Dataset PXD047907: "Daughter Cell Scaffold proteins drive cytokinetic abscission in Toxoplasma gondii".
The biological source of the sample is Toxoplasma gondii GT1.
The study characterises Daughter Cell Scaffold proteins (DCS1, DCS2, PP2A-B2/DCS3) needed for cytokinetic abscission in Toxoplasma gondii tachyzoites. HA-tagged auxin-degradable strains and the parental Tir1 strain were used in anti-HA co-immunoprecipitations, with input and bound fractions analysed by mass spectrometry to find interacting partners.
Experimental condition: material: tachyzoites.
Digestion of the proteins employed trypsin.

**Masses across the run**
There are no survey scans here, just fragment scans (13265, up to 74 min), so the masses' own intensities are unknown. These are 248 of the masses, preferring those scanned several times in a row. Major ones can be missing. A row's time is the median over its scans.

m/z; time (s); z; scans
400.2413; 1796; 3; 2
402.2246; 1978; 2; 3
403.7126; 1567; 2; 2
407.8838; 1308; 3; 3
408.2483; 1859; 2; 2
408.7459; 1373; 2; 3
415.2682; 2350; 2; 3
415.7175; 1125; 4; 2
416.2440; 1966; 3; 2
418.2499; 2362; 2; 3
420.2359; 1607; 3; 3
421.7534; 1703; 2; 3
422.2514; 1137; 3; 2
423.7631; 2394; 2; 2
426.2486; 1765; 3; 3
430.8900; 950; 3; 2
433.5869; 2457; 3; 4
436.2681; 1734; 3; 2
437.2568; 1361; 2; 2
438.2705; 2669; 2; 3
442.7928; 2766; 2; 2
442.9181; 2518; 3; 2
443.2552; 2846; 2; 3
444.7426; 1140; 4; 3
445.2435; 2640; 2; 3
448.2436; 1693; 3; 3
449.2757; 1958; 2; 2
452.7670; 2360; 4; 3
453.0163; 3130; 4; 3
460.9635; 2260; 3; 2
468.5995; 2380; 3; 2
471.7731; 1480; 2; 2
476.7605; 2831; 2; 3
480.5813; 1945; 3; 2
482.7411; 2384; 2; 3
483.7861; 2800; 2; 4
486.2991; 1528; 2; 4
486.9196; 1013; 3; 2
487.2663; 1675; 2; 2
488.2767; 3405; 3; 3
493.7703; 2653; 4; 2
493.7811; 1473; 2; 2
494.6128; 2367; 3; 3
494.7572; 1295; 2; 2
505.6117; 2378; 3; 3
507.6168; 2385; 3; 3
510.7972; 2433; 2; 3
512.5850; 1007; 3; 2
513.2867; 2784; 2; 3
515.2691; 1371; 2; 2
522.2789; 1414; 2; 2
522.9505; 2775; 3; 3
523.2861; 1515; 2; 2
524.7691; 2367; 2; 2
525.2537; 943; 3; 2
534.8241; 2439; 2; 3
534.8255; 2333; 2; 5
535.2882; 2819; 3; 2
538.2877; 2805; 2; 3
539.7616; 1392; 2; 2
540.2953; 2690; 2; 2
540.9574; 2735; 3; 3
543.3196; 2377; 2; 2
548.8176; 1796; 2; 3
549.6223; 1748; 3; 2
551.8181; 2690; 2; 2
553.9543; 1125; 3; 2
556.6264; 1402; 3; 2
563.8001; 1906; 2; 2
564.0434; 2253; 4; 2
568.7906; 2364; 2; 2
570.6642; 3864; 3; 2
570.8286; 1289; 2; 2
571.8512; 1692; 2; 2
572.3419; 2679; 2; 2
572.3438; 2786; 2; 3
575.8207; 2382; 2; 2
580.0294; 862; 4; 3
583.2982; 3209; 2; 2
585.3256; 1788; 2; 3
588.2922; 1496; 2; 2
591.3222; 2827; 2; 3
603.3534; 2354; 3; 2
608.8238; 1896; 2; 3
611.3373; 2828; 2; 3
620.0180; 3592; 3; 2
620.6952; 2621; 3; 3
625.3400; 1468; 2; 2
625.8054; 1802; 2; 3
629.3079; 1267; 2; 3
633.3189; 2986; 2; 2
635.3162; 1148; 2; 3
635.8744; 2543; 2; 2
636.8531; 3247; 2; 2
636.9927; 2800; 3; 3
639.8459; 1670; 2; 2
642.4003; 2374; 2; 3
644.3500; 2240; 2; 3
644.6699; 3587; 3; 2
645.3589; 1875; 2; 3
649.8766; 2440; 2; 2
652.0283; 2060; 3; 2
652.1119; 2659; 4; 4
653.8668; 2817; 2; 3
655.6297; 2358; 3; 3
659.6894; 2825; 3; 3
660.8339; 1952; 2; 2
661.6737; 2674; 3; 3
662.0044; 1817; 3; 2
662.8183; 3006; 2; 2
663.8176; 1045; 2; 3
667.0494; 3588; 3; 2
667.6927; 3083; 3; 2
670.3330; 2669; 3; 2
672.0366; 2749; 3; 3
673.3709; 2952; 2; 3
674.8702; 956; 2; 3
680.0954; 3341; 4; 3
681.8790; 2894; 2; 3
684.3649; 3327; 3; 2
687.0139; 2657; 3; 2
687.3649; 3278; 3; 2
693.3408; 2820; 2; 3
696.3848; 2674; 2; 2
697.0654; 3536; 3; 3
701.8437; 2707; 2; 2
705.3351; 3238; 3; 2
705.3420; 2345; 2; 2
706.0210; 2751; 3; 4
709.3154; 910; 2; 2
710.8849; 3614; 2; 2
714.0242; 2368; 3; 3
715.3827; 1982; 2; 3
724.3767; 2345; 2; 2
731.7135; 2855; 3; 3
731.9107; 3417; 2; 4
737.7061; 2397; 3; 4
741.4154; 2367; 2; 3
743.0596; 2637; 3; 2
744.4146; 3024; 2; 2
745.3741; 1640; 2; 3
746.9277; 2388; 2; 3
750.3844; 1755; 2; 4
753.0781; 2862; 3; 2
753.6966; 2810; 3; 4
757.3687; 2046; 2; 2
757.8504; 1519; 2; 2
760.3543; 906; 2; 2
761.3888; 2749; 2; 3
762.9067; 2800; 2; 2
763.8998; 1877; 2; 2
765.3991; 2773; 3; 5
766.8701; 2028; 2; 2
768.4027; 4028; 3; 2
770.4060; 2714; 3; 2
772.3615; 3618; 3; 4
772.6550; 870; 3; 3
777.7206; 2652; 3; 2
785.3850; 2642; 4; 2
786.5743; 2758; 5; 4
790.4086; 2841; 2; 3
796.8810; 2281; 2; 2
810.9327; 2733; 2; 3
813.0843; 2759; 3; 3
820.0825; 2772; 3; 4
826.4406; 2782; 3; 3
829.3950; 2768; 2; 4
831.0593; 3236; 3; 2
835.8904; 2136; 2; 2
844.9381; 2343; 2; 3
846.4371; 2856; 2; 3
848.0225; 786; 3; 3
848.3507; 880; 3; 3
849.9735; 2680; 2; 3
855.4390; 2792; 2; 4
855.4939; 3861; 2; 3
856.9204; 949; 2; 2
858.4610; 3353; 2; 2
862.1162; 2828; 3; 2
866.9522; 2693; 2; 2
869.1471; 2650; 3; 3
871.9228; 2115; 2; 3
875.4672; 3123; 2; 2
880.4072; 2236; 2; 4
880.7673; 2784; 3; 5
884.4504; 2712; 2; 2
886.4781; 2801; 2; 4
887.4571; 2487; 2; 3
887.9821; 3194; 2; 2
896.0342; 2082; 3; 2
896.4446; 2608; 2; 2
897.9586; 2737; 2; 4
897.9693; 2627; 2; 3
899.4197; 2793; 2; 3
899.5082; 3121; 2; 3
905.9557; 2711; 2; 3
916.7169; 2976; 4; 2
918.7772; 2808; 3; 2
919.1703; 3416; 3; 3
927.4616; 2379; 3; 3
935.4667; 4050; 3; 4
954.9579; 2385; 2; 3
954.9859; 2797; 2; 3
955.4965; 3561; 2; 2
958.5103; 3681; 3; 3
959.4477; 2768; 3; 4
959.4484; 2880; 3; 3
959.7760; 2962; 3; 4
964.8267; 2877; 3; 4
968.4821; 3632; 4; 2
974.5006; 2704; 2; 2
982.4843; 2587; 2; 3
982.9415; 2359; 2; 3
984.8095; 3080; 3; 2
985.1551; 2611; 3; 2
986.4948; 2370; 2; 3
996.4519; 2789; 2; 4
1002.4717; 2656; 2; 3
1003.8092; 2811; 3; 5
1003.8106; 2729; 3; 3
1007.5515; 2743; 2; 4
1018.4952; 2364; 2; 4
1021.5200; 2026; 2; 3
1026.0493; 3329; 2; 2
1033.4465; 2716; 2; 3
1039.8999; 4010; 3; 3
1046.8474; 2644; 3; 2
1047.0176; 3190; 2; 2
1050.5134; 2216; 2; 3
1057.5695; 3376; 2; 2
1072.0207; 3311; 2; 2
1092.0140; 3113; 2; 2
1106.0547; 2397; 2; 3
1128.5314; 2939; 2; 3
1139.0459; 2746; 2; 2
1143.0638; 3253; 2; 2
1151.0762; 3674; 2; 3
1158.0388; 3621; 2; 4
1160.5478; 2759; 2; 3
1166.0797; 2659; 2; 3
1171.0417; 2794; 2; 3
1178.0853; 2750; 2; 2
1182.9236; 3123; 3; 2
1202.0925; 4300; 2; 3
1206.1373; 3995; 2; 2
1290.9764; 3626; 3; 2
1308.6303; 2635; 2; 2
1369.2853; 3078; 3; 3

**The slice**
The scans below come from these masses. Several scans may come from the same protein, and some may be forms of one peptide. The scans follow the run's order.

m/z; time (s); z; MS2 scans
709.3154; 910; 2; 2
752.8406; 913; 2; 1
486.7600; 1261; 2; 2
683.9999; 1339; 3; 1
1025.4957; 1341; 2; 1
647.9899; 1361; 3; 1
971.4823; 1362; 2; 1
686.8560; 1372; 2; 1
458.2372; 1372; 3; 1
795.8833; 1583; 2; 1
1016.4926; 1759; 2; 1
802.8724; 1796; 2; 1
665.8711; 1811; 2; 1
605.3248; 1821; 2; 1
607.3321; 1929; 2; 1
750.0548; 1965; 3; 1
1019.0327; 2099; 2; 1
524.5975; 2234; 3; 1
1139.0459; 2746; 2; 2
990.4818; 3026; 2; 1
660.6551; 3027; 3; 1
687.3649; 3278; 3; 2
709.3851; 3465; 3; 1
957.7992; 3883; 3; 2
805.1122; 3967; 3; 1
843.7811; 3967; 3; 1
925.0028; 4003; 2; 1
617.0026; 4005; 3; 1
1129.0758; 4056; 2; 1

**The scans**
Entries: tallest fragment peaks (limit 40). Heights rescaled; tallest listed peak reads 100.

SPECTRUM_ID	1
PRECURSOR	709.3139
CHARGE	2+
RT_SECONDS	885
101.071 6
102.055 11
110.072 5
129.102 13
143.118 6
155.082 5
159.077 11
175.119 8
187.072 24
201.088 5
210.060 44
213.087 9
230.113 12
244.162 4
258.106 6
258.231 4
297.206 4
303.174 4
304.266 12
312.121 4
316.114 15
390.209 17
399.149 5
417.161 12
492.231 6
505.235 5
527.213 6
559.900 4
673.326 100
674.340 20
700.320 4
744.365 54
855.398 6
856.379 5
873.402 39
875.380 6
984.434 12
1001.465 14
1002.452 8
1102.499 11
Fragment assignments: y1 = 175.119; y2 = 303.174; y3 = 390.209; y4 = 505.235; y6 = 673.326; y7 = 744.365; y8 = 873.402; y9 = 1001.465; y10 = 1102.499; b2 = 187.072; b3 = 316.114; b4 = 417.161; y8-H2O = 855.398; y8-NH3 = 856.379; y9-NH3 = 984.434; y9-H2O²⁺ = 492.231; b4-H2O = 399.149; b5-H2O = 527.213; a2 = 159.077; internal AE = 201.088; internal TQ = 230.113; internal QE = 258.106; immonium Q = 101.071; immonium E = 102.055
Sequences that fit: {"DAETQEAPADSQR": "99%"}
Protein: Uncharacterized protein (TGGT1_205320, S7W309)

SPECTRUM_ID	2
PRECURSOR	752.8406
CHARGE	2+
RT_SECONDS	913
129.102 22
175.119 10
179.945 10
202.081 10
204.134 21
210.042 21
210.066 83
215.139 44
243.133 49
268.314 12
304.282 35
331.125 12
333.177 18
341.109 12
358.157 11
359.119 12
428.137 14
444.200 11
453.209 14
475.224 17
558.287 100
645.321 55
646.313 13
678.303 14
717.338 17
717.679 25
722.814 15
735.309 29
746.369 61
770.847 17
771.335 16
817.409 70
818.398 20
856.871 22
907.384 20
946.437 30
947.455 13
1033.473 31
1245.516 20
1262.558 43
Fragment assignments: y2 = 204.134; y3 = 333.177; y5 = 558.287; y6 = 645.321; y7 = 746.369; y8 = 817.409; y9 = 946.437; y10 = 1033.473; y12 = 1262.558; b2 = 243.133; b3 = 358.157; y1-H2O = 129.102; y12-NH3 = 1245.516; a2 = 215.139; internal NS = 202.081; internal NSE = 331.125; internal EDN-H2O = 341.109; internal EDN = 359.119
Sequences that fit: {"IEDNSEATSPQEGK": "99%"}
Protein: Uncharacterized protein (TGGT1_205320, S7W309)

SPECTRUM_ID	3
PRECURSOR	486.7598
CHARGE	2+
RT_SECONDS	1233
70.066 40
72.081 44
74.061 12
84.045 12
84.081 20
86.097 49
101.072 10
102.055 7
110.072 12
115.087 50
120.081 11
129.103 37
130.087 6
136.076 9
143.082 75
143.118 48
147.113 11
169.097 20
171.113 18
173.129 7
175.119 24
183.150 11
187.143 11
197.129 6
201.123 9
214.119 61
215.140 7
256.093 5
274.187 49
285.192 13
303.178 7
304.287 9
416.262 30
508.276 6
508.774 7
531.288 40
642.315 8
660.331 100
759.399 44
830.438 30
Fragment assignments: y1 = 175.119; y2 = 303.178; y3 = 416.262; y4 = 531.288; y5 = 660.331; y6 = 759.399; y7 = 830.438; b2 = 143.082; b3 = 214.119; y5-H2O = 642.315; a2 = 115.087; internal AV-CO = 143.118; internal AV = 171.113; immonium V = 72.081; immonium E-H2O = 84.045; immonium L/I = 86.097; immonium Q = 101.072; immonium E = 102.055
Sequences that fit: {"AAAVEDLQR": "99%"}
Protein: Prefoldin subunit 3 (TGGT1_257490, S7UZ96)

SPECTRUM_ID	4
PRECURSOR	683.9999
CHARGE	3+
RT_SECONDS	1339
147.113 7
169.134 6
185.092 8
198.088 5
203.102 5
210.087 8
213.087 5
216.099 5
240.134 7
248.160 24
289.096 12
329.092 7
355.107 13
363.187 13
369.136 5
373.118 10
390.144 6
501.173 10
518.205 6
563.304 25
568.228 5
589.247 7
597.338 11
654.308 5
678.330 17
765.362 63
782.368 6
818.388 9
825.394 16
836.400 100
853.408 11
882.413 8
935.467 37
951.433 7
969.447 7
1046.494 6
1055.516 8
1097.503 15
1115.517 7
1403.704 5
Fragment assignments: y1 = 147.113; y2 = 248.160; y3 = 363.187; y5 = 563.304; y6 = 678.330; y7 = 765.362; y8 = 836.400; y9 = 935.467; y14 = 1403.704; b10 = 1115.517; y8-H2O = 818.388; y10-NH3 = 1046.494; b2-H2O = 213.087; b3-H2O = 373.118; b4-H2O = 501.173; b7-H2O = 825.394; b8-H2O = 882.413; b9-H2O = 969.447; b10-H2O = 1097.503; a2 = 203.102; internal SQ-H2O = 198.088; internal SQ = 216.099; internal C(cam)Q = 289.096; internal TC(cam)Q = 390.144
Sequences that fit: {"ETC(cam)QKPVGSQVASDSLDTK": "99%"}
Protein: Uncharacterized protein (TGGT1_205320, S7W309)

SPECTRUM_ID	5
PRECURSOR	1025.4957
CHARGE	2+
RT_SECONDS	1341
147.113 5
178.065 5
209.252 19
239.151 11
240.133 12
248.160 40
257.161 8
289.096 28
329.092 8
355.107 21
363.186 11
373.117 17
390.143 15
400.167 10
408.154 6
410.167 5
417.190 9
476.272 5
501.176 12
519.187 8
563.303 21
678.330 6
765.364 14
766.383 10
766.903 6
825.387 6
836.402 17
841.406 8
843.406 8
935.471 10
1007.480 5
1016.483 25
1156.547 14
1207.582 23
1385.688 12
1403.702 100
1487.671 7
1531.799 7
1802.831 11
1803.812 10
Same neutral mass as scan 4, in a different charge state and at about the same time. Shared peaks include scan 4's y2, y3, y5, y6, y7, y8, y9 and y14.
Fragment assignments: y1 = 147.113; y2 = 248.160; y3 = 363.186; y4 = 476.272; y5 = 563.303; y6 = 678.330; y7 = 765.364; y8 = 836.402; y9 = 935.471; y12 = 1207.582; y14 = 1403.702; y15 = 1531.799; b4 = 519.187; b7 = 843.406; b14 = 1487.671; b17 = 1802.831; y14-H2O = 1385.688; b3-H2O = 373.117; b4-H2O = 501.176; b7-H2O = 825.387; p-H2O²⁺ = 1016.483; internal QK = 257.161; internal C(cam)Q = 289.096; internal TC(cam)Q = 390.143; internal C(cam)QK = 417.190
Sequences that fit: {"ETC(cam)QKPVGSQVASDSLDTK": "99%"}
Protein: Uncharacterized protein (TGGT1_205320, S7W309)

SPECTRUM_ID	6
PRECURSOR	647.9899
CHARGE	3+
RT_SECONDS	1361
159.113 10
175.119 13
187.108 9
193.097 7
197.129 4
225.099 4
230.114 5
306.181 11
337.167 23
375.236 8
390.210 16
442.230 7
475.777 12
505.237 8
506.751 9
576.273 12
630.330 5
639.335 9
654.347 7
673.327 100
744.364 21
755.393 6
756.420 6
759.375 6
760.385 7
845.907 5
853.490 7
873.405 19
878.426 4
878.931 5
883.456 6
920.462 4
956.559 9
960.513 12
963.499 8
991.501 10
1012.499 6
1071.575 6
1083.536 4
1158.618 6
Relative to scan 1, this peptide measures about 524.33 Da heavier. Recurring here: scan 1's y1, y3, y4, y6, y7 and y8.
Fragment assignments: y1 = 175.119; y3 = 390.210; y4 = 505.237; y5 = 576.273; y6 = 673.327; y6²⁺ = 337.167; y7 = 744.364; y8 = 873.405; y16²⁺ = 878.426; b2 = 187.108; a2 = 159.113; internal TQ = 230.114; internal PLKDAE = 654.347; y16²⁺ isotope = 878.931
Sequences that fit: {"VSPLKDAETQEAPADSQR": "90%"}
Protein: Uncharacterized protein (TGGT1_205320, S7W309)

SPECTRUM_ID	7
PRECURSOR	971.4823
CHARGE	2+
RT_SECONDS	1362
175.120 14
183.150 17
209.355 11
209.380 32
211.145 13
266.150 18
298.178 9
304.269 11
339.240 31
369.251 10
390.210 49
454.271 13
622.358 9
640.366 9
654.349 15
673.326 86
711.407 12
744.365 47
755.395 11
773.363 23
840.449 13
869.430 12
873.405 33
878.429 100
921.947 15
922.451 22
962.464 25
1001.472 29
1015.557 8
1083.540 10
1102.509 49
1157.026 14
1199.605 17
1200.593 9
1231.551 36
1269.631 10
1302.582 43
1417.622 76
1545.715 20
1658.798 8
Same neutral mass as scan 6, in a different charge state and at about the same time. The peaks in common include that scan's y1, y3, y6, y7, y8 and y16²⁺.
Fragment assignments: y1 = 175.120; y3 = 390.210; y6 = 673.326; y7 = 744.365; y8 = 873.405; y9 = 1001.472; y10 = 1102.509; y11 = 1231.551; y12 = 1302.582; y13 = 1417.622; y14 = 1545.715; y14²⁺ = 773.363; y15 = 1658.798; y16²⁺ = 878.429; y17²⁺ = 921.947; b6 = 640.366; b7 = 711.407; b8 = 840.449; b12 = 1269.631; y16-H2O²⁺ = 869.430; b3-H2O = 266.150; b6-H2O = 622.358; p-H2O²⁺ = 962.464; internal PL-CO = 183.150; internal PL = 211.145; internal SPL = 298.178; internal PLK = 339.240; internal PLKDAE = 654.349; y17²⁺ isotope = 922.451
Sequences that fit: {"VSPLKDAETQEAPADSQR": "99%"}
Protein: Uncharacterized protein (TGGT1_205320, S7W309)

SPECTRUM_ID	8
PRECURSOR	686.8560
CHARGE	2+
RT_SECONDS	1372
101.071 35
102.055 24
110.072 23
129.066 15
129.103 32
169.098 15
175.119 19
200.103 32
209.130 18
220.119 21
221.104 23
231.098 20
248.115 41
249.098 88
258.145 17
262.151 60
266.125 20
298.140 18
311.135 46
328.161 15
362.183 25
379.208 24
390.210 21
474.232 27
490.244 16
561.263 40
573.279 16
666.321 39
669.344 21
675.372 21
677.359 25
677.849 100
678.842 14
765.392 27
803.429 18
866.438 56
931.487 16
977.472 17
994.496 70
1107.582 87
Fragment assignments: y1 = 175.119; y3 = 390.210; y5 = 666.321; y6 = 765.392; y7 = 866.438; y8 = 994.496; y9 = 1107.582; b2 = 266.125; b3 = 379.208; y8-NH3 = 977.472; b2-H2O = 248.115; b2-NH3 = 249.098; b3-NH3 = 362.183; b4-NH3 = 490.244; a1 = 101.071; p-H2O²⁺ = 677.849; immonium E = 102.055; immonium H = 110.072
Sequences that fit: {"QHLQTVFESQR": "99%"}
Protein: Uncharacterized protein (TGGT1_205320, S7W309)

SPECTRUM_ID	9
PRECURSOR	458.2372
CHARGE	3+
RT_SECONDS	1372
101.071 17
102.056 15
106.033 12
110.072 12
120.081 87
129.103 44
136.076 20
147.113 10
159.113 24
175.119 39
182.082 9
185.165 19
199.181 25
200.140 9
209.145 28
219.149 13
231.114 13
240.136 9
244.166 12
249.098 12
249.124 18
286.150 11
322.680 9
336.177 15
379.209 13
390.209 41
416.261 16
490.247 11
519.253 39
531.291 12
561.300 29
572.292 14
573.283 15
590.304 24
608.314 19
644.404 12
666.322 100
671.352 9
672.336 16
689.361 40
The same neutral mass as scan 8, at another charge and at about the same time. Recurring here: that scan's b3, y1, y3 and y5.
Fragment assignments: y1 = 175.119; y3 = 390.209; y4 = 519.253; y5 = 666.322; b3 = 379.209; b5 = 608.314; y2-NH3 = 286.150; b2-NH3 = 249.098; b5-H2O = 590.304; a1 = 101.071; immonium E = 102.056; immonium H = 110.072; immonium F = 120.081
Sequences that fit: {"QHLQTVFESQR": "99%"}
Protein: Uncharacterized protein (TGGT1_205320, S7W309)

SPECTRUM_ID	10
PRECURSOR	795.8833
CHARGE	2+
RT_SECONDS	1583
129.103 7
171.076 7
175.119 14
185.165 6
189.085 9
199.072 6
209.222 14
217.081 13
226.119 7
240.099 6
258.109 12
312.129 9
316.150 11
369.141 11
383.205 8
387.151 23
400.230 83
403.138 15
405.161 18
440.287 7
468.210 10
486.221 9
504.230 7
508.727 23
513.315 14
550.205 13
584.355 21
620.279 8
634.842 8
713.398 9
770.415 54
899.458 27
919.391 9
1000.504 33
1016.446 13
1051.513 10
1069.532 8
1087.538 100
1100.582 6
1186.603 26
Fragment assignments: y1 = 175.119; y4 = 400.230; y5 = 513.315; y6 = 584.355; y7 = 713.398; y8 = 770.415; y9 = 899.458; y10 = 1000.504; y11 = 1087.538; y12 = 1186.603; b2 = 189.085; b4 = 405.161; b5 = 504.230; y4-NH3 = 383.205; y11-H2O = 1069.532; b2-H2O = 171.076; b3-H2O = 258.109; b4-H2O = 387.151; b5-H2O = 486.221; internal SE-H2O = 199.072; internal SE = 217.081; internal PGA = 226.119; internal SEV = 316.150
Sequences that fit: {"STSEVSTEGEALPGAR": "99%"}
Protein: Uncharacterized protein (TGGT1_205320, S7W309)

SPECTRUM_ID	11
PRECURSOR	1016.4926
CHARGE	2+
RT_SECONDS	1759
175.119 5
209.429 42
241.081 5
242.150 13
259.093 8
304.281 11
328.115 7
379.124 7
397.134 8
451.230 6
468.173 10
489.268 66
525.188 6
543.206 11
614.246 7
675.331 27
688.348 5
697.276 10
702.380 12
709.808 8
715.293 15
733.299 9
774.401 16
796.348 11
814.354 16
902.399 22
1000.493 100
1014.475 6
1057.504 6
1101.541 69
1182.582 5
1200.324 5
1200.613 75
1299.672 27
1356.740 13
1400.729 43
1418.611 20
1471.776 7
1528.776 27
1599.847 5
Fragment assignments: y5 = 489.268; y7 = 675.331; y8 = 774.401; y10 = 1000.493; y11 = 1101.541; y12 = 1200.613; y13 = 1299.672; y14 = 1400.729; y15 = 1471.776; y16 = 1528.776; y17 = 1599.847; b2 = 259.093; b8 = 733.299; b2-H2O = 241.081; b3-H2O = 328.115; b6-H2O = 543.206; b7-H2O = 614.246; b8-H2O = 715.293; b9-H2O = 814.354; b11-H2O = 1014.475
Sequences that fit: {"EESSAGATVVTPEVGEPSGTK": "99%"}
Protein: Uncharacterized protein (TGGT1_205320, S7W309)

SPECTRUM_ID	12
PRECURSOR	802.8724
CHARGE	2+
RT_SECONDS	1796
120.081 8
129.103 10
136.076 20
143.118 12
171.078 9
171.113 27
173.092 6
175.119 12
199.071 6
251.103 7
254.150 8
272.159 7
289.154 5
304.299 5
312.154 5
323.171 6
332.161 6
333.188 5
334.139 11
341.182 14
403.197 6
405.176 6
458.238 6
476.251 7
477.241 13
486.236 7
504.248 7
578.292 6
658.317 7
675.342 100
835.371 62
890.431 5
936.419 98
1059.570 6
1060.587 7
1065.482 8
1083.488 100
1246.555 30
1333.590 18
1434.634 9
Fragment assignments: y1 = 175.119; y3 = 333.188; y5 = 477.241; y6 = 578.292; y7 = 675.342; y8 = 835.371; y9 = 936.419; y10 = 1083.488; y11 = 1246.555; y12 = 1333.590; y13 = 1434.634; b2 = 171.113; b3 = 272.159; y4-NH3 = 403.197; y7-NH3 = 658.317; y10-H2O = 1065.482; b3-H2O = 254.150; b4-H2O = 341.182; b5-H2O = 504.248; a2 = 143.118; internal AT = 173.092; internal SY = 251.103; immonium F = 120.081; immonium Y = 136.076
Sequences that fit: {"VATSYFTC(cam)PTGSSAR": "99%"}
Protein: P21-carboxy-terminal region-binding protein (TGGT1_228490, S7UXF2)

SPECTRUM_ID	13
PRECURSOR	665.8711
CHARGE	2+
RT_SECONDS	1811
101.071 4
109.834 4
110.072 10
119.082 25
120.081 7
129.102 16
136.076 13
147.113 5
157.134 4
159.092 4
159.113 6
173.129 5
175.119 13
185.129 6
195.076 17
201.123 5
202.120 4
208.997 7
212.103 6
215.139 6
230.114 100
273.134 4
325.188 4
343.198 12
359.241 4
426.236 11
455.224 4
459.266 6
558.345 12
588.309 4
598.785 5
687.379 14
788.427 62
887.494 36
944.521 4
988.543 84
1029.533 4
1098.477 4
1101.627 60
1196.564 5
Fragment assignments: y1 = 175.119; y4 = 459.266; y6 = 687.379; y7 = 788.427; y8 = 887.494; y9 = 988.543; y10 = 1101.627; b2 = 230.114; b3 = 343.198; b2-H2O = 212.103; b3-H2O = 325.188; b4-H2O = 426.236; a2 = 202.120; internal TV-CO = 173.129; internal TV = 201.123; internal IT = 215.139; immonium Q = 101.071
Sequences that fit: {"TQITVTEVNVAR": "99%"}
Protein: Prefoldin subunit 3 (TGGT1_257490, S7UZ96)

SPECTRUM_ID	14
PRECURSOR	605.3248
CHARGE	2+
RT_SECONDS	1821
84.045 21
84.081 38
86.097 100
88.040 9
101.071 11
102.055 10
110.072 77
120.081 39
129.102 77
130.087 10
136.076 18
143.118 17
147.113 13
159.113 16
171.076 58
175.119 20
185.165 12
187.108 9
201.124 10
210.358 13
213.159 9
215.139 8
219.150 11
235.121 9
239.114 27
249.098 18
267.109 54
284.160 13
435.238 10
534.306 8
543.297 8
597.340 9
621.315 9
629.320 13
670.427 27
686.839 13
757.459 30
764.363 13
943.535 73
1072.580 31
Fragment assignments: y1 = 175.119; y6 = 670.427; y7 = 757.459; y8 = 943.535; y9 = 1072.580; b2 = 267.109; b2-H2O = 249.098; a2 = 239.114; internal LT = 215.139; immonium E-H2O = 84.045; immonium L/I = 86.097; immonium E = 102.055; immonium H = 110.072
Sequences that fit: {"HEWSPALTIR": "99%"}
Protein: Ubiquitin-conjugating enzyme subfamily protein (TGGT1_235450, S7UQT5)

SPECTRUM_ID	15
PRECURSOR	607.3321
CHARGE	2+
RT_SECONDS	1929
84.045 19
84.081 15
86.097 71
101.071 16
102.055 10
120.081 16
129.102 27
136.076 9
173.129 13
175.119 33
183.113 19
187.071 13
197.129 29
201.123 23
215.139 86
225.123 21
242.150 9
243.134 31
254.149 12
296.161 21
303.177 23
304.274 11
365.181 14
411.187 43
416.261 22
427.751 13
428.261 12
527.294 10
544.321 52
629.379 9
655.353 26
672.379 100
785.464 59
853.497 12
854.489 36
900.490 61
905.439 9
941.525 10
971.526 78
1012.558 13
Fragment assignments: y1 = 175.119; y2 = 303.177; y3 = 416.261; y4 = 544.321; y5 = 672.379; y6 = 785.464; y7 = 900.490; y8 = 971.526; b2 = 243.134; y4-NH3 = 527.294; y5-NH3 = 655.353; b2-H2O = 225.123; b3-H2O = 296.161; b4-H2O = 411.187; a1 = 102.055; a2 = 215.139; internal AD = 187.071; internal IQ = 242.150; immonium E-H2O = 84.045; immonium L/I = 86.097; immonium Q = 101.071
Sequences that fit: {"ELADIQQLQR": "99%"}
Protein: Ubiquitin-conjugating enzyme subfamily protein (TGGT1_235450, S7UQT5)

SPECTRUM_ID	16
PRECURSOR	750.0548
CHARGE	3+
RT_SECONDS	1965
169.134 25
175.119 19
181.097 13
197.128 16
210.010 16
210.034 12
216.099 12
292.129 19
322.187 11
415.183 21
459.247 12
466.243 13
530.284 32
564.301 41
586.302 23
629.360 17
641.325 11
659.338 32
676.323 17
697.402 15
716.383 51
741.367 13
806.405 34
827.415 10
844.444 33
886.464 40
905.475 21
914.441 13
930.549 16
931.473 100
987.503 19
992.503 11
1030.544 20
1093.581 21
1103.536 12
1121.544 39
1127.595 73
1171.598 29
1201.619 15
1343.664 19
Fragment assignments: y1 = 175.119; y2 = 322.187; y3 = 459.247; y4 = 530.284; y5 = 629.360; y6 = 716.383; y7 = 844.444; y8 = 931.473; y8²⁺ = 466.243; y9 = 1030.544; y10 = 1127.595; y10²⁺ = 564.301; y12 = 1343.664; b6 = 659.338; b7 = 806.405; b8 = 905.475; b9 = 992.503; b10 = 1121.544; y7-NH3 = 827.415; y8-NH3 = 914.441; b6-H2O = 641.325; b10-H2O = 1103.536; internal PV-CO = 169.134; internal PV = 197.128; internal SQ = 216.099
Sequences that fit: {"KDSQTVFVSEPVSQSVAHFR": "99%"}
Protein: Uncharacterized protein (TGGT1_205320, S7W309)

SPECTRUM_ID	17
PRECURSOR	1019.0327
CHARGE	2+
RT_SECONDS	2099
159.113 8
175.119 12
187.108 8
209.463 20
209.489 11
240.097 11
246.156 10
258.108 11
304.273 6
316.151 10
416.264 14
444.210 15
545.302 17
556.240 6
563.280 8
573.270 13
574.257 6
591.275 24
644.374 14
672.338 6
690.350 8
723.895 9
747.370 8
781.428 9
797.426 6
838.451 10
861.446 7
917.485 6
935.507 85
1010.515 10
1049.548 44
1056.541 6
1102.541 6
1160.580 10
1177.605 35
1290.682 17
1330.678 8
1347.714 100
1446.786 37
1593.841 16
Fragment assignments: y1 = 175.119; y2 = 246.156; y4 = 416.264; y5 = 545.302; y6 = 644.374; y7 = 781.428; y8 = 838.451; y9 = 935.507; y10 = 1049.548; y11 = 1177.605; y12 = 1290.682; y13 = 1347.714; y14 = 1446.786; y14²⁺ = 723.895; y15 = 1593.841; y15²⁺ = 797.426; y16²⁺ = 861.446; b2 = 187.108; b3 = 316.151; b4 = 444.210; b5 = 591.275; b6 = 690.350; b7 = 747.370; b10 = 1102.541; y9-H2O = 917.485; y11-NH3 = 1160.580; y13-NH3 = 1330.678; b5-H2O = 573.270; b5-NH3 = 574.257; b6-H2O = 672.338; a2 = 159.113; a5 = 563.280; p-NH3²⁺ = 1010.515; internal EQ-H2O = 240.097; internal EQ = 258.108
Sequences that fit: {"SVEQFVGLQNPGHVEAVAR": "99%"}
Protein: Prefoldin subunit 3 (TGGT1_257490, S7UZ96)

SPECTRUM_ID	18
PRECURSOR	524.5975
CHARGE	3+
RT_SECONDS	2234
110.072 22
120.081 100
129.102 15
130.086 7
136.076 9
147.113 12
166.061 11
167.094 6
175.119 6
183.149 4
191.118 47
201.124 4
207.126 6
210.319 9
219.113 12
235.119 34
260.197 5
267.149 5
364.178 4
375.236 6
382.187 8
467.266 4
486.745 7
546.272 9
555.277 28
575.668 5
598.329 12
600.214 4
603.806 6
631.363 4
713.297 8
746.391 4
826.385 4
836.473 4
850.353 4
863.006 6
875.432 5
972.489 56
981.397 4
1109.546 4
Fragment assignments: y1 = 147.113; y2 = 260.197; y5 = 631.363; y6 = 746.391; y7 = 875.432; y8 = 972.489; y8²⁺ = 486.745; y9 = 1109.546; y9²⁺ = 555.277; y10²⁺ = 603.806; b2 = 219.113; b7 = 826.385; y1-H2O = 129.102; y1-NH3 = 130.086; y9-H2O²⁺ = 546.272; a2 = 191.118; internal PH-CO = 207.126; internal PH = 235.119; internal FPH = 382.187; internal PEDEE = 600.214; internal PEDEEL = 713.297; immonium H = 110.072; immonium F = 120.081
Sequences that fit: {"AFFPHPEDEELLK": "99%"}
Protein: P21-carboxy-terminal region-binding protein (TGGT1_228490, S7UXF2)

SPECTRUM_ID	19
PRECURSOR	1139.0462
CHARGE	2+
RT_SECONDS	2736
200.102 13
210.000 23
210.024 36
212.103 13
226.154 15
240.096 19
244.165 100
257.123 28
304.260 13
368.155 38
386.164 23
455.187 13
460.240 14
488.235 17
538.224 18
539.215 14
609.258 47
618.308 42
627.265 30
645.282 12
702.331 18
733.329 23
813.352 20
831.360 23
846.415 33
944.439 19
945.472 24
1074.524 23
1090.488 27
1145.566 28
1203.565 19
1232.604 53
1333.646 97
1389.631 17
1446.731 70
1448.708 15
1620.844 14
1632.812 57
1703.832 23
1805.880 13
Fragment assignments: y2 = 244.165; y4 = 460.240; y6 = 618.308; y7 = 733.329; y8 = 846.415; y9 = 945.472; y10 = 1074.524; y11 = 1145.566; y12 = 1232.604; y13 = 1333.646; y14 = 1446.731; y15 = 1632.812; y16 = 1703.832; b4 = 386.164; b7 = 645.282; b8 = 831.360; b9 = 944.439; b12 = 1203.565; y2-H2O = 226.154; b3-H2O = 240.096; b4-H2O = 368.155; b5-H2O = 455.187; b7-H2O = 627.265; b8-H2O = 813.352; internal AQ = 200.102; internal GAQ = 257.123
Sequences that fit: {"EGAQSTAWLTSAEVLDSATDPK": "99%"}
Protein: Ribonucleoside-diphosphate reductase small subunit (TGGT1_207060, S7W4X7)

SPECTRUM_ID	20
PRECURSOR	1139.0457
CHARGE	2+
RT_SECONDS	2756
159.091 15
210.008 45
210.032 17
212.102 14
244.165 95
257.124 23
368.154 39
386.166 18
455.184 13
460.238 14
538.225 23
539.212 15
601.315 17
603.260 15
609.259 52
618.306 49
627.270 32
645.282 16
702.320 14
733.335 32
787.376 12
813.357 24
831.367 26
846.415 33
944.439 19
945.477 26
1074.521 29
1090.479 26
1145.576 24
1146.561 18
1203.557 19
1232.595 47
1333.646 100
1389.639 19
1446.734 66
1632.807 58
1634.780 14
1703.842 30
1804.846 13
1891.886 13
The same precursor as scan 19 and at about the same time. The peaks in common include that scan's y9, y10, y11, y12, y13, y14, y15 and y16.
Fragment assignments: y2 = 244.165; y4 = 460.238; y6 = 618.306; y7 = 733.335; y8 = 846.415; y9 = 945.477; y10 = 1074.521; y11 = 1145.576; y12 = 1232.595; y13 = 1333.646; y14 = 1446.734; y15 = 1632.807; y16 = 1703.842; b4 = 386.166; b7 = 645.282; b8 = 831.367; b9 = 944.439; b12 = 1203.557; b4-H2O = 368.154; b5-H2O = 455.184; b7-H2O = 627.270; b8-H2O = 813.357; internal GAQ = 257.124; immonium W = 159.091
Sequences that fit: {"EGAQSTAWLTSAEVLDSATDPK": "99%"}
Protein: Ribonucleoside-diphosphate reductase small subunit (TGGT1_207060, S7W4X7)

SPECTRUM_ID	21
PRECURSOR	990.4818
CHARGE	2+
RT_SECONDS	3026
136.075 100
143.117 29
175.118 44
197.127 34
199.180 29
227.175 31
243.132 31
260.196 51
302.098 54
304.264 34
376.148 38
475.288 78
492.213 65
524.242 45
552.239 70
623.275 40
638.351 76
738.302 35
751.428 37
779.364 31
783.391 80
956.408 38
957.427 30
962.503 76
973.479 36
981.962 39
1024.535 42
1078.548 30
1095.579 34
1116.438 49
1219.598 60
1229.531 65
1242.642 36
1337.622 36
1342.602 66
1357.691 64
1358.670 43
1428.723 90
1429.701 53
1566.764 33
Fragment assignments: y2 = 260.196; y4 = 475.288; y5 = 638.351; y6 = 751.428; y8 = 1024.535; y9 = 1095.579; y10 = 1242.642; y11 = 1357.691; y12 = 1428.723; y13²⁺ = 783.391; b3 = 302.098; b5 = 552.239; b6 = 623.275; b7 = 738.302; b9 = 956.408; b10 = 1116.438; b11 = 1229.531; b12 = 1342.602; y9-NH3 = 1078.548; a5 = 524.242; p-NH3²⁺ = 981.962; internal LL-CO = 199.180; internal LL = 227.175; immonium Y = 136.075
Sequences that fit: {"DEGLHADFAC(cam)LLYSQLK": "99%"}
Protein: Ribonucleoside-diphosphate reductase small subunit (TGGT1_207060, S7W4X7)

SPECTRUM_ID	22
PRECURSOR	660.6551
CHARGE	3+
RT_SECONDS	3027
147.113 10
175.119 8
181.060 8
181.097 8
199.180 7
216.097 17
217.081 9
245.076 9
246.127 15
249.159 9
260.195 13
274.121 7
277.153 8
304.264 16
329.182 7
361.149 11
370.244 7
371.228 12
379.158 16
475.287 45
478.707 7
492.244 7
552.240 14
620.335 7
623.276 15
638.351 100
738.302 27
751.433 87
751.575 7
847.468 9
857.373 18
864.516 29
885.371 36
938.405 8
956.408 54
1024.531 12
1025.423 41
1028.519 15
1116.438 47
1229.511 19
The same neutral mass as scan 21, in a different charge state and at about the same time. Shared peaks include that scan's b7, b9, b10, b11, y2, y4, y5 and y6.
Fragment assignments: y1 = 147.113; y2 = 260.195; y4 = 475.287; y5 = 638.351; y6 = 751.433; y7 = 864.516; b2 = 245.076; b5 = 552.240; b6 = 623.276; b7 = 738.302; b8 = 885.371; b9 = 956.408; b9²⁺ = 478.707; b10 = 1116.438; b11 = 1229.511; y3-H2O = 370.244; y3-NH3 = 371.228; y5-H2O = 620.335; b9-H2O = 938.405; a2 = 217.081; a8 = 857.373; internal SQ = 216.097; internal C(cam)L-CO = 246.127; internal LY-CO = 249.159; internal C(cam)L = 274.121; internal LY = 277.153; internal SQL = 329.182; internal YSQ-H2O = 361.149; internal YSQ = 379.158; internal LYSQ = 492.244
Sequences that fit: {"DEGLHADFAC(cam)LLYSQLK": "99%"}
Protein: Ribonucleoside-diphosphate reductase small subunit (TGGT1_207060, S7W4X7)

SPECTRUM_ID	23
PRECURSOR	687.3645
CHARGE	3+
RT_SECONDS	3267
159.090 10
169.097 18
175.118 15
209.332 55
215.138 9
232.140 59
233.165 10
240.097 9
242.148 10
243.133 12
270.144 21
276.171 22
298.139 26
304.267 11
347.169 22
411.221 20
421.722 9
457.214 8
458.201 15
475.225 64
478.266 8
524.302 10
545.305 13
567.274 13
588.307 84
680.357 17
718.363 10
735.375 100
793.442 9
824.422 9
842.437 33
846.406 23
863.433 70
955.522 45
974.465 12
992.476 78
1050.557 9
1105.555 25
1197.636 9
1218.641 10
Fragment assignments: y1 = 175.118; y2 = 232.140; y3 = 347.169; y4 = 475.225; y5 = 588.307; y6 = 735.375; y7 = 863.433; y8 = 992.476; y9 = 1105.555; y10 = 1218.641; b2 = 276.171; b5 = 545.305; b8 = 842.437; b8²⁺ = 421.722; b9 = 955.522; b9²⁺ = 478.266; b11 = 1197.636; y4-H2O = 457.214; y4-NH3 = 458.201; y7-NH3 = 846.406; y8-H2O = 974.465; b8-H2O = 824.422; internal PA = 169.097; internal EL-CO = 215.138; internal IQ = 242.148; internal EL = 243.133; internal PAT = 270.144; internal PAE = 298.139; internal PAEL = 411.221; internal PAELL = 524.302; internal PATPAE = 567.274
Sequences that fit: {"FKPATPAELLEQFIQDGR": "99%"}
Protein: Stress responsive a/b barrel domain-containing protein (TGGT1_222850, A0A125YS64)

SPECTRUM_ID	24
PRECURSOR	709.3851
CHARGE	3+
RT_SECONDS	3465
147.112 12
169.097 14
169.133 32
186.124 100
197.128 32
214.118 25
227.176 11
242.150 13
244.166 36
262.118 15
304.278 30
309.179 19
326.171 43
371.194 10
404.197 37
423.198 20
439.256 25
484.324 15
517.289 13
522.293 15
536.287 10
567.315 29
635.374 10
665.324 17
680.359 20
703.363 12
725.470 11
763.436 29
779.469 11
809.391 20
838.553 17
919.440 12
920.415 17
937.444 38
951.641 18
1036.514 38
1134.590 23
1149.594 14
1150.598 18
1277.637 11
Fragment assignments: none
Sequences that fit: no peptide assigned

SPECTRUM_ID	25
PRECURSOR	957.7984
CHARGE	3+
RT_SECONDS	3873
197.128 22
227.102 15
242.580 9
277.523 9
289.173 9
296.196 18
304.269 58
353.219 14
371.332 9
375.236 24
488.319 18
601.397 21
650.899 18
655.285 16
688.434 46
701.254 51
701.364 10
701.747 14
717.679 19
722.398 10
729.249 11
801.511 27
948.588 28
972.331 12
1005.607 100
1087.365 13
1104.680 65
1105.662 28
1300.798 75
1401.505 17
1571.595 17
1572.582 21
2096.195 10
Fragment assignments: y3 = 375.236; y4 = 488.319; y5 = 601.397; y6 = 688.434; y7 = 801.511; y8 = 948.588; y9 = 1005.607; y10 = 1104.680; y12 = 1300.798; y12²⁺ = 650.899; b6 = 655.285; b14 = 1571.595; internal VP = 197.128; internal PE = 227.102; internal PVV = 296.196; internal PVVG = 353.219
Sequences that fit: {"AVPEEEEDQDDENAPVVGFLSLLSLR": "90%"}
Protein: P21-carboxy-terminal region-binding protein (TGGT1_228490, S7UXF2)

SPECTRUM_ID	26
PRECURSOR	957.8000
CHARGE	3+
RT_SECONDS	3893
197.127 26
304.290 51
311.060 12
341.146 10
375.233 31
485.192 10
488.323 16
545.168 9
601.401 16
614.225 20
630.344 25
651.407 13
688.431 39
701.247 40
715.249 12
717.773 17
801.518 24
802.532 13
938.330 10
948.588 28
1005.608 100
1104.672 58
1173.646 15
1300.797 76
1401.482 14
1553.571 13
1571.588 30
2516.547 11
The same precursor as scan 25 and at about the same time. Shared peaks include scan 25's y4, y5, y6, y7, y8, y9, y10 and y12.
Fragment assignments: y3 = 375.233; y4 = 488.323; y5 = 601.401; y6 = 688.431; y7 = 801.518; y8 = 948.588; y9 = 1005.608; y10 = 1104.672; y12 = 1300.797; b14 = 1571.588; b14-H2O = 1553.571; internal VP = 197.127; internal PEEEE = 614.225
Sequences that fit: {"AVPEEEEDQDDENAPVVGFLSLLSLR": "90%"}
Protein: P21-carboxy-terminal region-binding protein (TGGT1_228490, S7UXF2)

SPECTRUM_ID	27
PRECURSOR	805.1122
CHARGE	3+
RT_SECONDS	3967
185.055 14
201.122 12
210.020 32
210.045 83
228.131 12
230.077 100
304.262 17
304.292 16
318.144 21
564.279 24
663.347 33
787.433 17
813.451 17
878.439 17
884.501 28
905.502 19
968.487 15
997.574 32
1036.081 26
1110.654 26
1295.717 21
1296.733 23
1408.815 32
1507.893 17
Fragment assignments: y6 = 813.451; y7 = 884.501; y8 = 997.574; y9 = 1110.654; y11 = 1295.717; y12 = 1408.815; y13 = 1507.893; y18²⁺ = 1036.081; b2 = 230.077; internal NI = 228.131; internal PGY = 318.144; internal PGYFV = 564.279; internal PGYFVV = 663.347
Sequences that fit: {"DNIPGYFVVINAILAAYYIRK": "90%"}
Protein: Dense granule protein 3 (GRA3, B6KEU8)

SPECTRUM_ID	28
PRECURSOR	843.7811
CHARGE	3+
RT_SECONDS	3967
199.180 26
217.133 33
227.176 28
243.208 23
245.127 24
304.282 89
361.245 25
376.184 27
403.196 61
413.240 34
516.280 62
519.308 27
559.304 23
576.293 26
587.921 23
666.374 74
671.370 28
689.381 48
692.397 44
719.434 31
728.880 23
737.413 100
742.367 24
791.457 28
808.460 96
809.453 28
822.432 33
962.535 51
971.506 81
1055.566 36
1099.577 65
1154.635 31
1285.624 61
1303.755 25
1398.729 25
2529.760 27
Fragment assignments: y3 = 361.245; y5 = 519.308; y6 = 666.374; y7 = 737.413; y8 = 808.460; y9 = 971.506; y11 = 1099.577; y13 = 1285.624; y14 = 1398.729; b2 = 227.176; b5 = 576.293; b6 = 689.381; b6-H2O = 671.370; a2 = 199.180; internal PF-CO = 217.133; internal PF = 245.127; internal LFD = 376.184
Sequences that fit: {"LLFDSLPTPFLGEGAYAAFSALTK": "99%"}
Protein: RhoGAP domain-containing protein (TGGT1_233300, S7V300)

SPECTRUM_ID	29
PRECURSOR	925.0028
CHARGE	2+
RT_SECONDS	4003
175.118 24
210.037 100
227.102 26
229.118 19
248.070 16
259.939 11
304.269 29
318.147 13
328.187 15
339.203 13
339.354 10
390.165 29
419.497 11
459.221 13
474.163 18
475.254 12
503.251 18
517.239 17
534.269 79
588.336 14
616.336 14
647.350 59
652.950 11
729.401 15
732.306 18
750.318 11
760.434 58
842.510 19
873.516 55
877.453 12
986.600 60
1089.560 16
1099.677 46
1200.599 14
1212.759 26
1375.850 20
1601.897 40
Fragment assignments: y1 = 175.118; y4 = 534.269; y5 = 647.350; y6 = 760.434; y7 = 873.516; y8 = 986.600; y9 = 1099.677; y10 = 1212.759; y11 = 1375.850; b2 = 248.070; b4 = 474.163; b6 = 750.318; b9 = 1089.560; y4-NH3 = 517.239; b6-H2O = 732.306; internal PE = 227.102; internal PEY = 390.165; internal PEYL = 503.251; internal PEYLL = 616.336
Sequences that fit: {"SC(cam)PEYLLLLLLPFDR": "99%"}
Protein: P21-carboxy-terminal region-binding protein (TGGT1_228490, S7UXF2)

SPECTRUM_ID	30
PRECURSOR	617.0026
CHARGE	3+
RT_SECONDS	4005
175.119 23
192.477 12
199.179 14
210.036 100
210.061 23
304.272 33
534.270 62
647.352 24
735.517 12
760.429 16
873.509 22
Same neutral mass as scan 29, in a different charge state and at about the same time. Recurring here: scan 29's y1, y4, y5, y6 and y7.
Fragment assignments: y1 = 175.119; y4 = 534.270; y5 = 647.352; y6 = 760.429; y7 = 873.509
Sequences that fit: {"SC(cam)PEYLLLLLLPFDR": "90%"}
Protein: P21-carboxy-terminal region-binding protein (TGGT1_228490, S7UXF2)

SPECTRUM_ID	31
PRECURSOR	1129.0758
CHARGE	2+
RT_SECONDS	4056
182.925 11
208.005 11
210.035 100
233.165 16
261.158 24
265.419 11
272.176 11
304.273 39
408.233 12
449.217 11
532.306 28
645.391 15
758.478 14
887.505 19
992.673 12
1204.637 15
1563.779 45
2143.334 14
Fragment assignments: y5 = 532.306; y6 = 645.391; y7 = 758.478; y10 = 1204.637; y13 = 1563.779; b2 = 261.158; a2 = 233.165
Sequences that fit: {"IFFATNPFDWMELISLQGK": "90%"}
Protein: Ribonucleoside-diphosphate reductase small subunit (TGGT1_207060, S7W4X7)

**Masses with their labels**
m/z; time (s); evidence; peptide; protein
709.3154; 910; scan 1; DAETQEAPADSQR; Uncharacterized protein (S7W309)
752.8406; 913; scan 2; IEDNSEATSPQEGK; Uncharacterized protein (S7W309)
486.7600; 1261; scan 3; AAAVEDLQR; Prefoldin subunit 3 (S7UZ96)
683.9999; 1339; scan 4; ETC(cam)QKPVGSQVASDSLDTK; Uncharacterized protein (S7W309)
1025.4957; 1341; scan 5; ETC(cam)QKPVGSQVASDSLDTK; Uncharacterized protein (S7W309)
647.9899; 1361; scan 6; VSPLKDAETQEAPADSQR; Uncharacterized protein (S7W309)
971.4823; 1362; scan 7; VSPLKDAETQEAPADSQR; Uncharacterized protein (S7W309)
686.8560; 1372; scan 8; QHLQTVFESQR; Uncharacterized protein (S7W309)
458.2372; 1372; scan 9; QHLQTVFESQR; Uncharacterized protein (S7W309)
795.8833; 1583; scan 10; STSEVSTEGEALPGAR; Uncharacterized protein (S7W309)
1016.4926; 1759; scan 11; EESSAGATVVTPEVGEPSGTK; Uncharacterized protein (S7W309)
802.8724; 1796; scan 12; VATSYFTC(cam)PTGSSAR; P21-carboxy-terminal region-binding protein (S7UXF2)
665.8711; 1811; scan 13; TQITVTEVNVAR; Prefoldin subunit 3 (S7UZ96)
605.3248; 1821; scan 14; HEWSPALTIR; Ubiquitin-conjugating enzyme subfamily protein (S7UQT5)
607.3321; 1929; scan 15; ELADIQQLQR; Ubiquitin-conjugating enzyme subfamily protein (S7UQT5)
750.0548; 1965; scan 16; KDSQTVFVSEPVSQSVAHFR; Uncharacterized protein (S7W309)
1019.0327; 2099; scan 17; SVEQFVGLQNPGHVEAVAR; Prefoldin subunit 3 (S7UZ96)
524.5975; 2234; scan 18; AFFPHPEDEELLK; P21-carboxy-terminal region-binding protein (S7UXF2)
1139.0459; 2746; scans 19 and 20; EGAQSTAWLTSAEVLDSATDPK; Ribonucleoside-diphosphate reductase small subunit (S7W4X7)
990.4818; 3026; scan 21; DEGLHADFAC(cam)LLYSQLK; Ribonucleoside-diphosphate reductase small subunit (S7W4X7)
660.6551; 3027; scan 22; DEGLHADFAC(cam)LLYSQLK; Ribonucleoside-diphosphate reductase small subunit (S7W4X7)
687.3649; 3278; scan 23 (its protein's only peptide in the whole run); FKPATPAELLEQFIQDGR; Stress responsive a/b barrel domain-containing protein (A0A125YS64) (rests on one peptide)
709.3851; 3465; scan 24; not assigned; -
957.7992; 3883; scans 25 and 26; AVPEEEEDQDDENAPVVGFLSLLSLR; P21-carboxy-terminal region-binding protein (S7UXF2)
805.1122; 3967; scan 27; DNIPGYFVVINAILAAYYIRK; GRA3
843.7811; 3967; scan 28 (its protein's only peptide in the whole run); LLFDSLPTPFLGEGAYAAFSALTK; RhoGAP domain-containing protein (S7V300) (rests on one peptide)
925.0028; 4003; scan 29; SC(cam)PEYLLLLLLPFDR; P21-carboxy-terminal region-binding protein (S7UXF2)
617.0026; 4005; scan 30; SC(cam)PEYLLLLLLPFDR; P21-carboxy-terminal region-binding protein (S7UXF2)
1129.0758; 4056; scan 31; IFFATNPFDWMELISLQGK; Ribonucleoside-diphosphate reductase small subunit (S7W4X7)

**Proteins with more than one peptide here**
- Scans 1, 2, 4, 5, 6, 7, 8, 9, 10, 11 and 16: 8 peptides of Uncharacterized protein (TGGT1_205320, S7W309). These scans cover residues 14-29, 67-80, 162-182, 188-206, 226-243, 335-354 and 363-373 of its 739 residues.
- Scans 3, 13 and 17: 3 peptides of Prefoldin subunit 3 (TGGT1_257490, S7UZ96). These scans cover residues 49-67, 177-185 and 188-199 of its 218 residues.
- Scans 12, 18, 25, 26, 29 and 30: 4 peptides of P21-carboxy-terminal region-binding protein (TGGT1_228490, S7UXF2). These scans cover residues 136-161, 297-324 and 362-376 of its 394 residues.
- Scans 14 and 15: 2 peptides of Ubiquitin-conjugating enzyme subfamily protein (TGGT1_235450, S7UQT5). These scans cover residues 19-28 and 115-124 of its 231 residues.
- Scans 19, 20, 21, 22 and 31: 3 peptides of Ribonucleoside-diphosphate reductase small subunit (TGGT1_207060, S7W4X7). These scans cover residues 24-45, 267-283 and 342-360 of its 391 residues.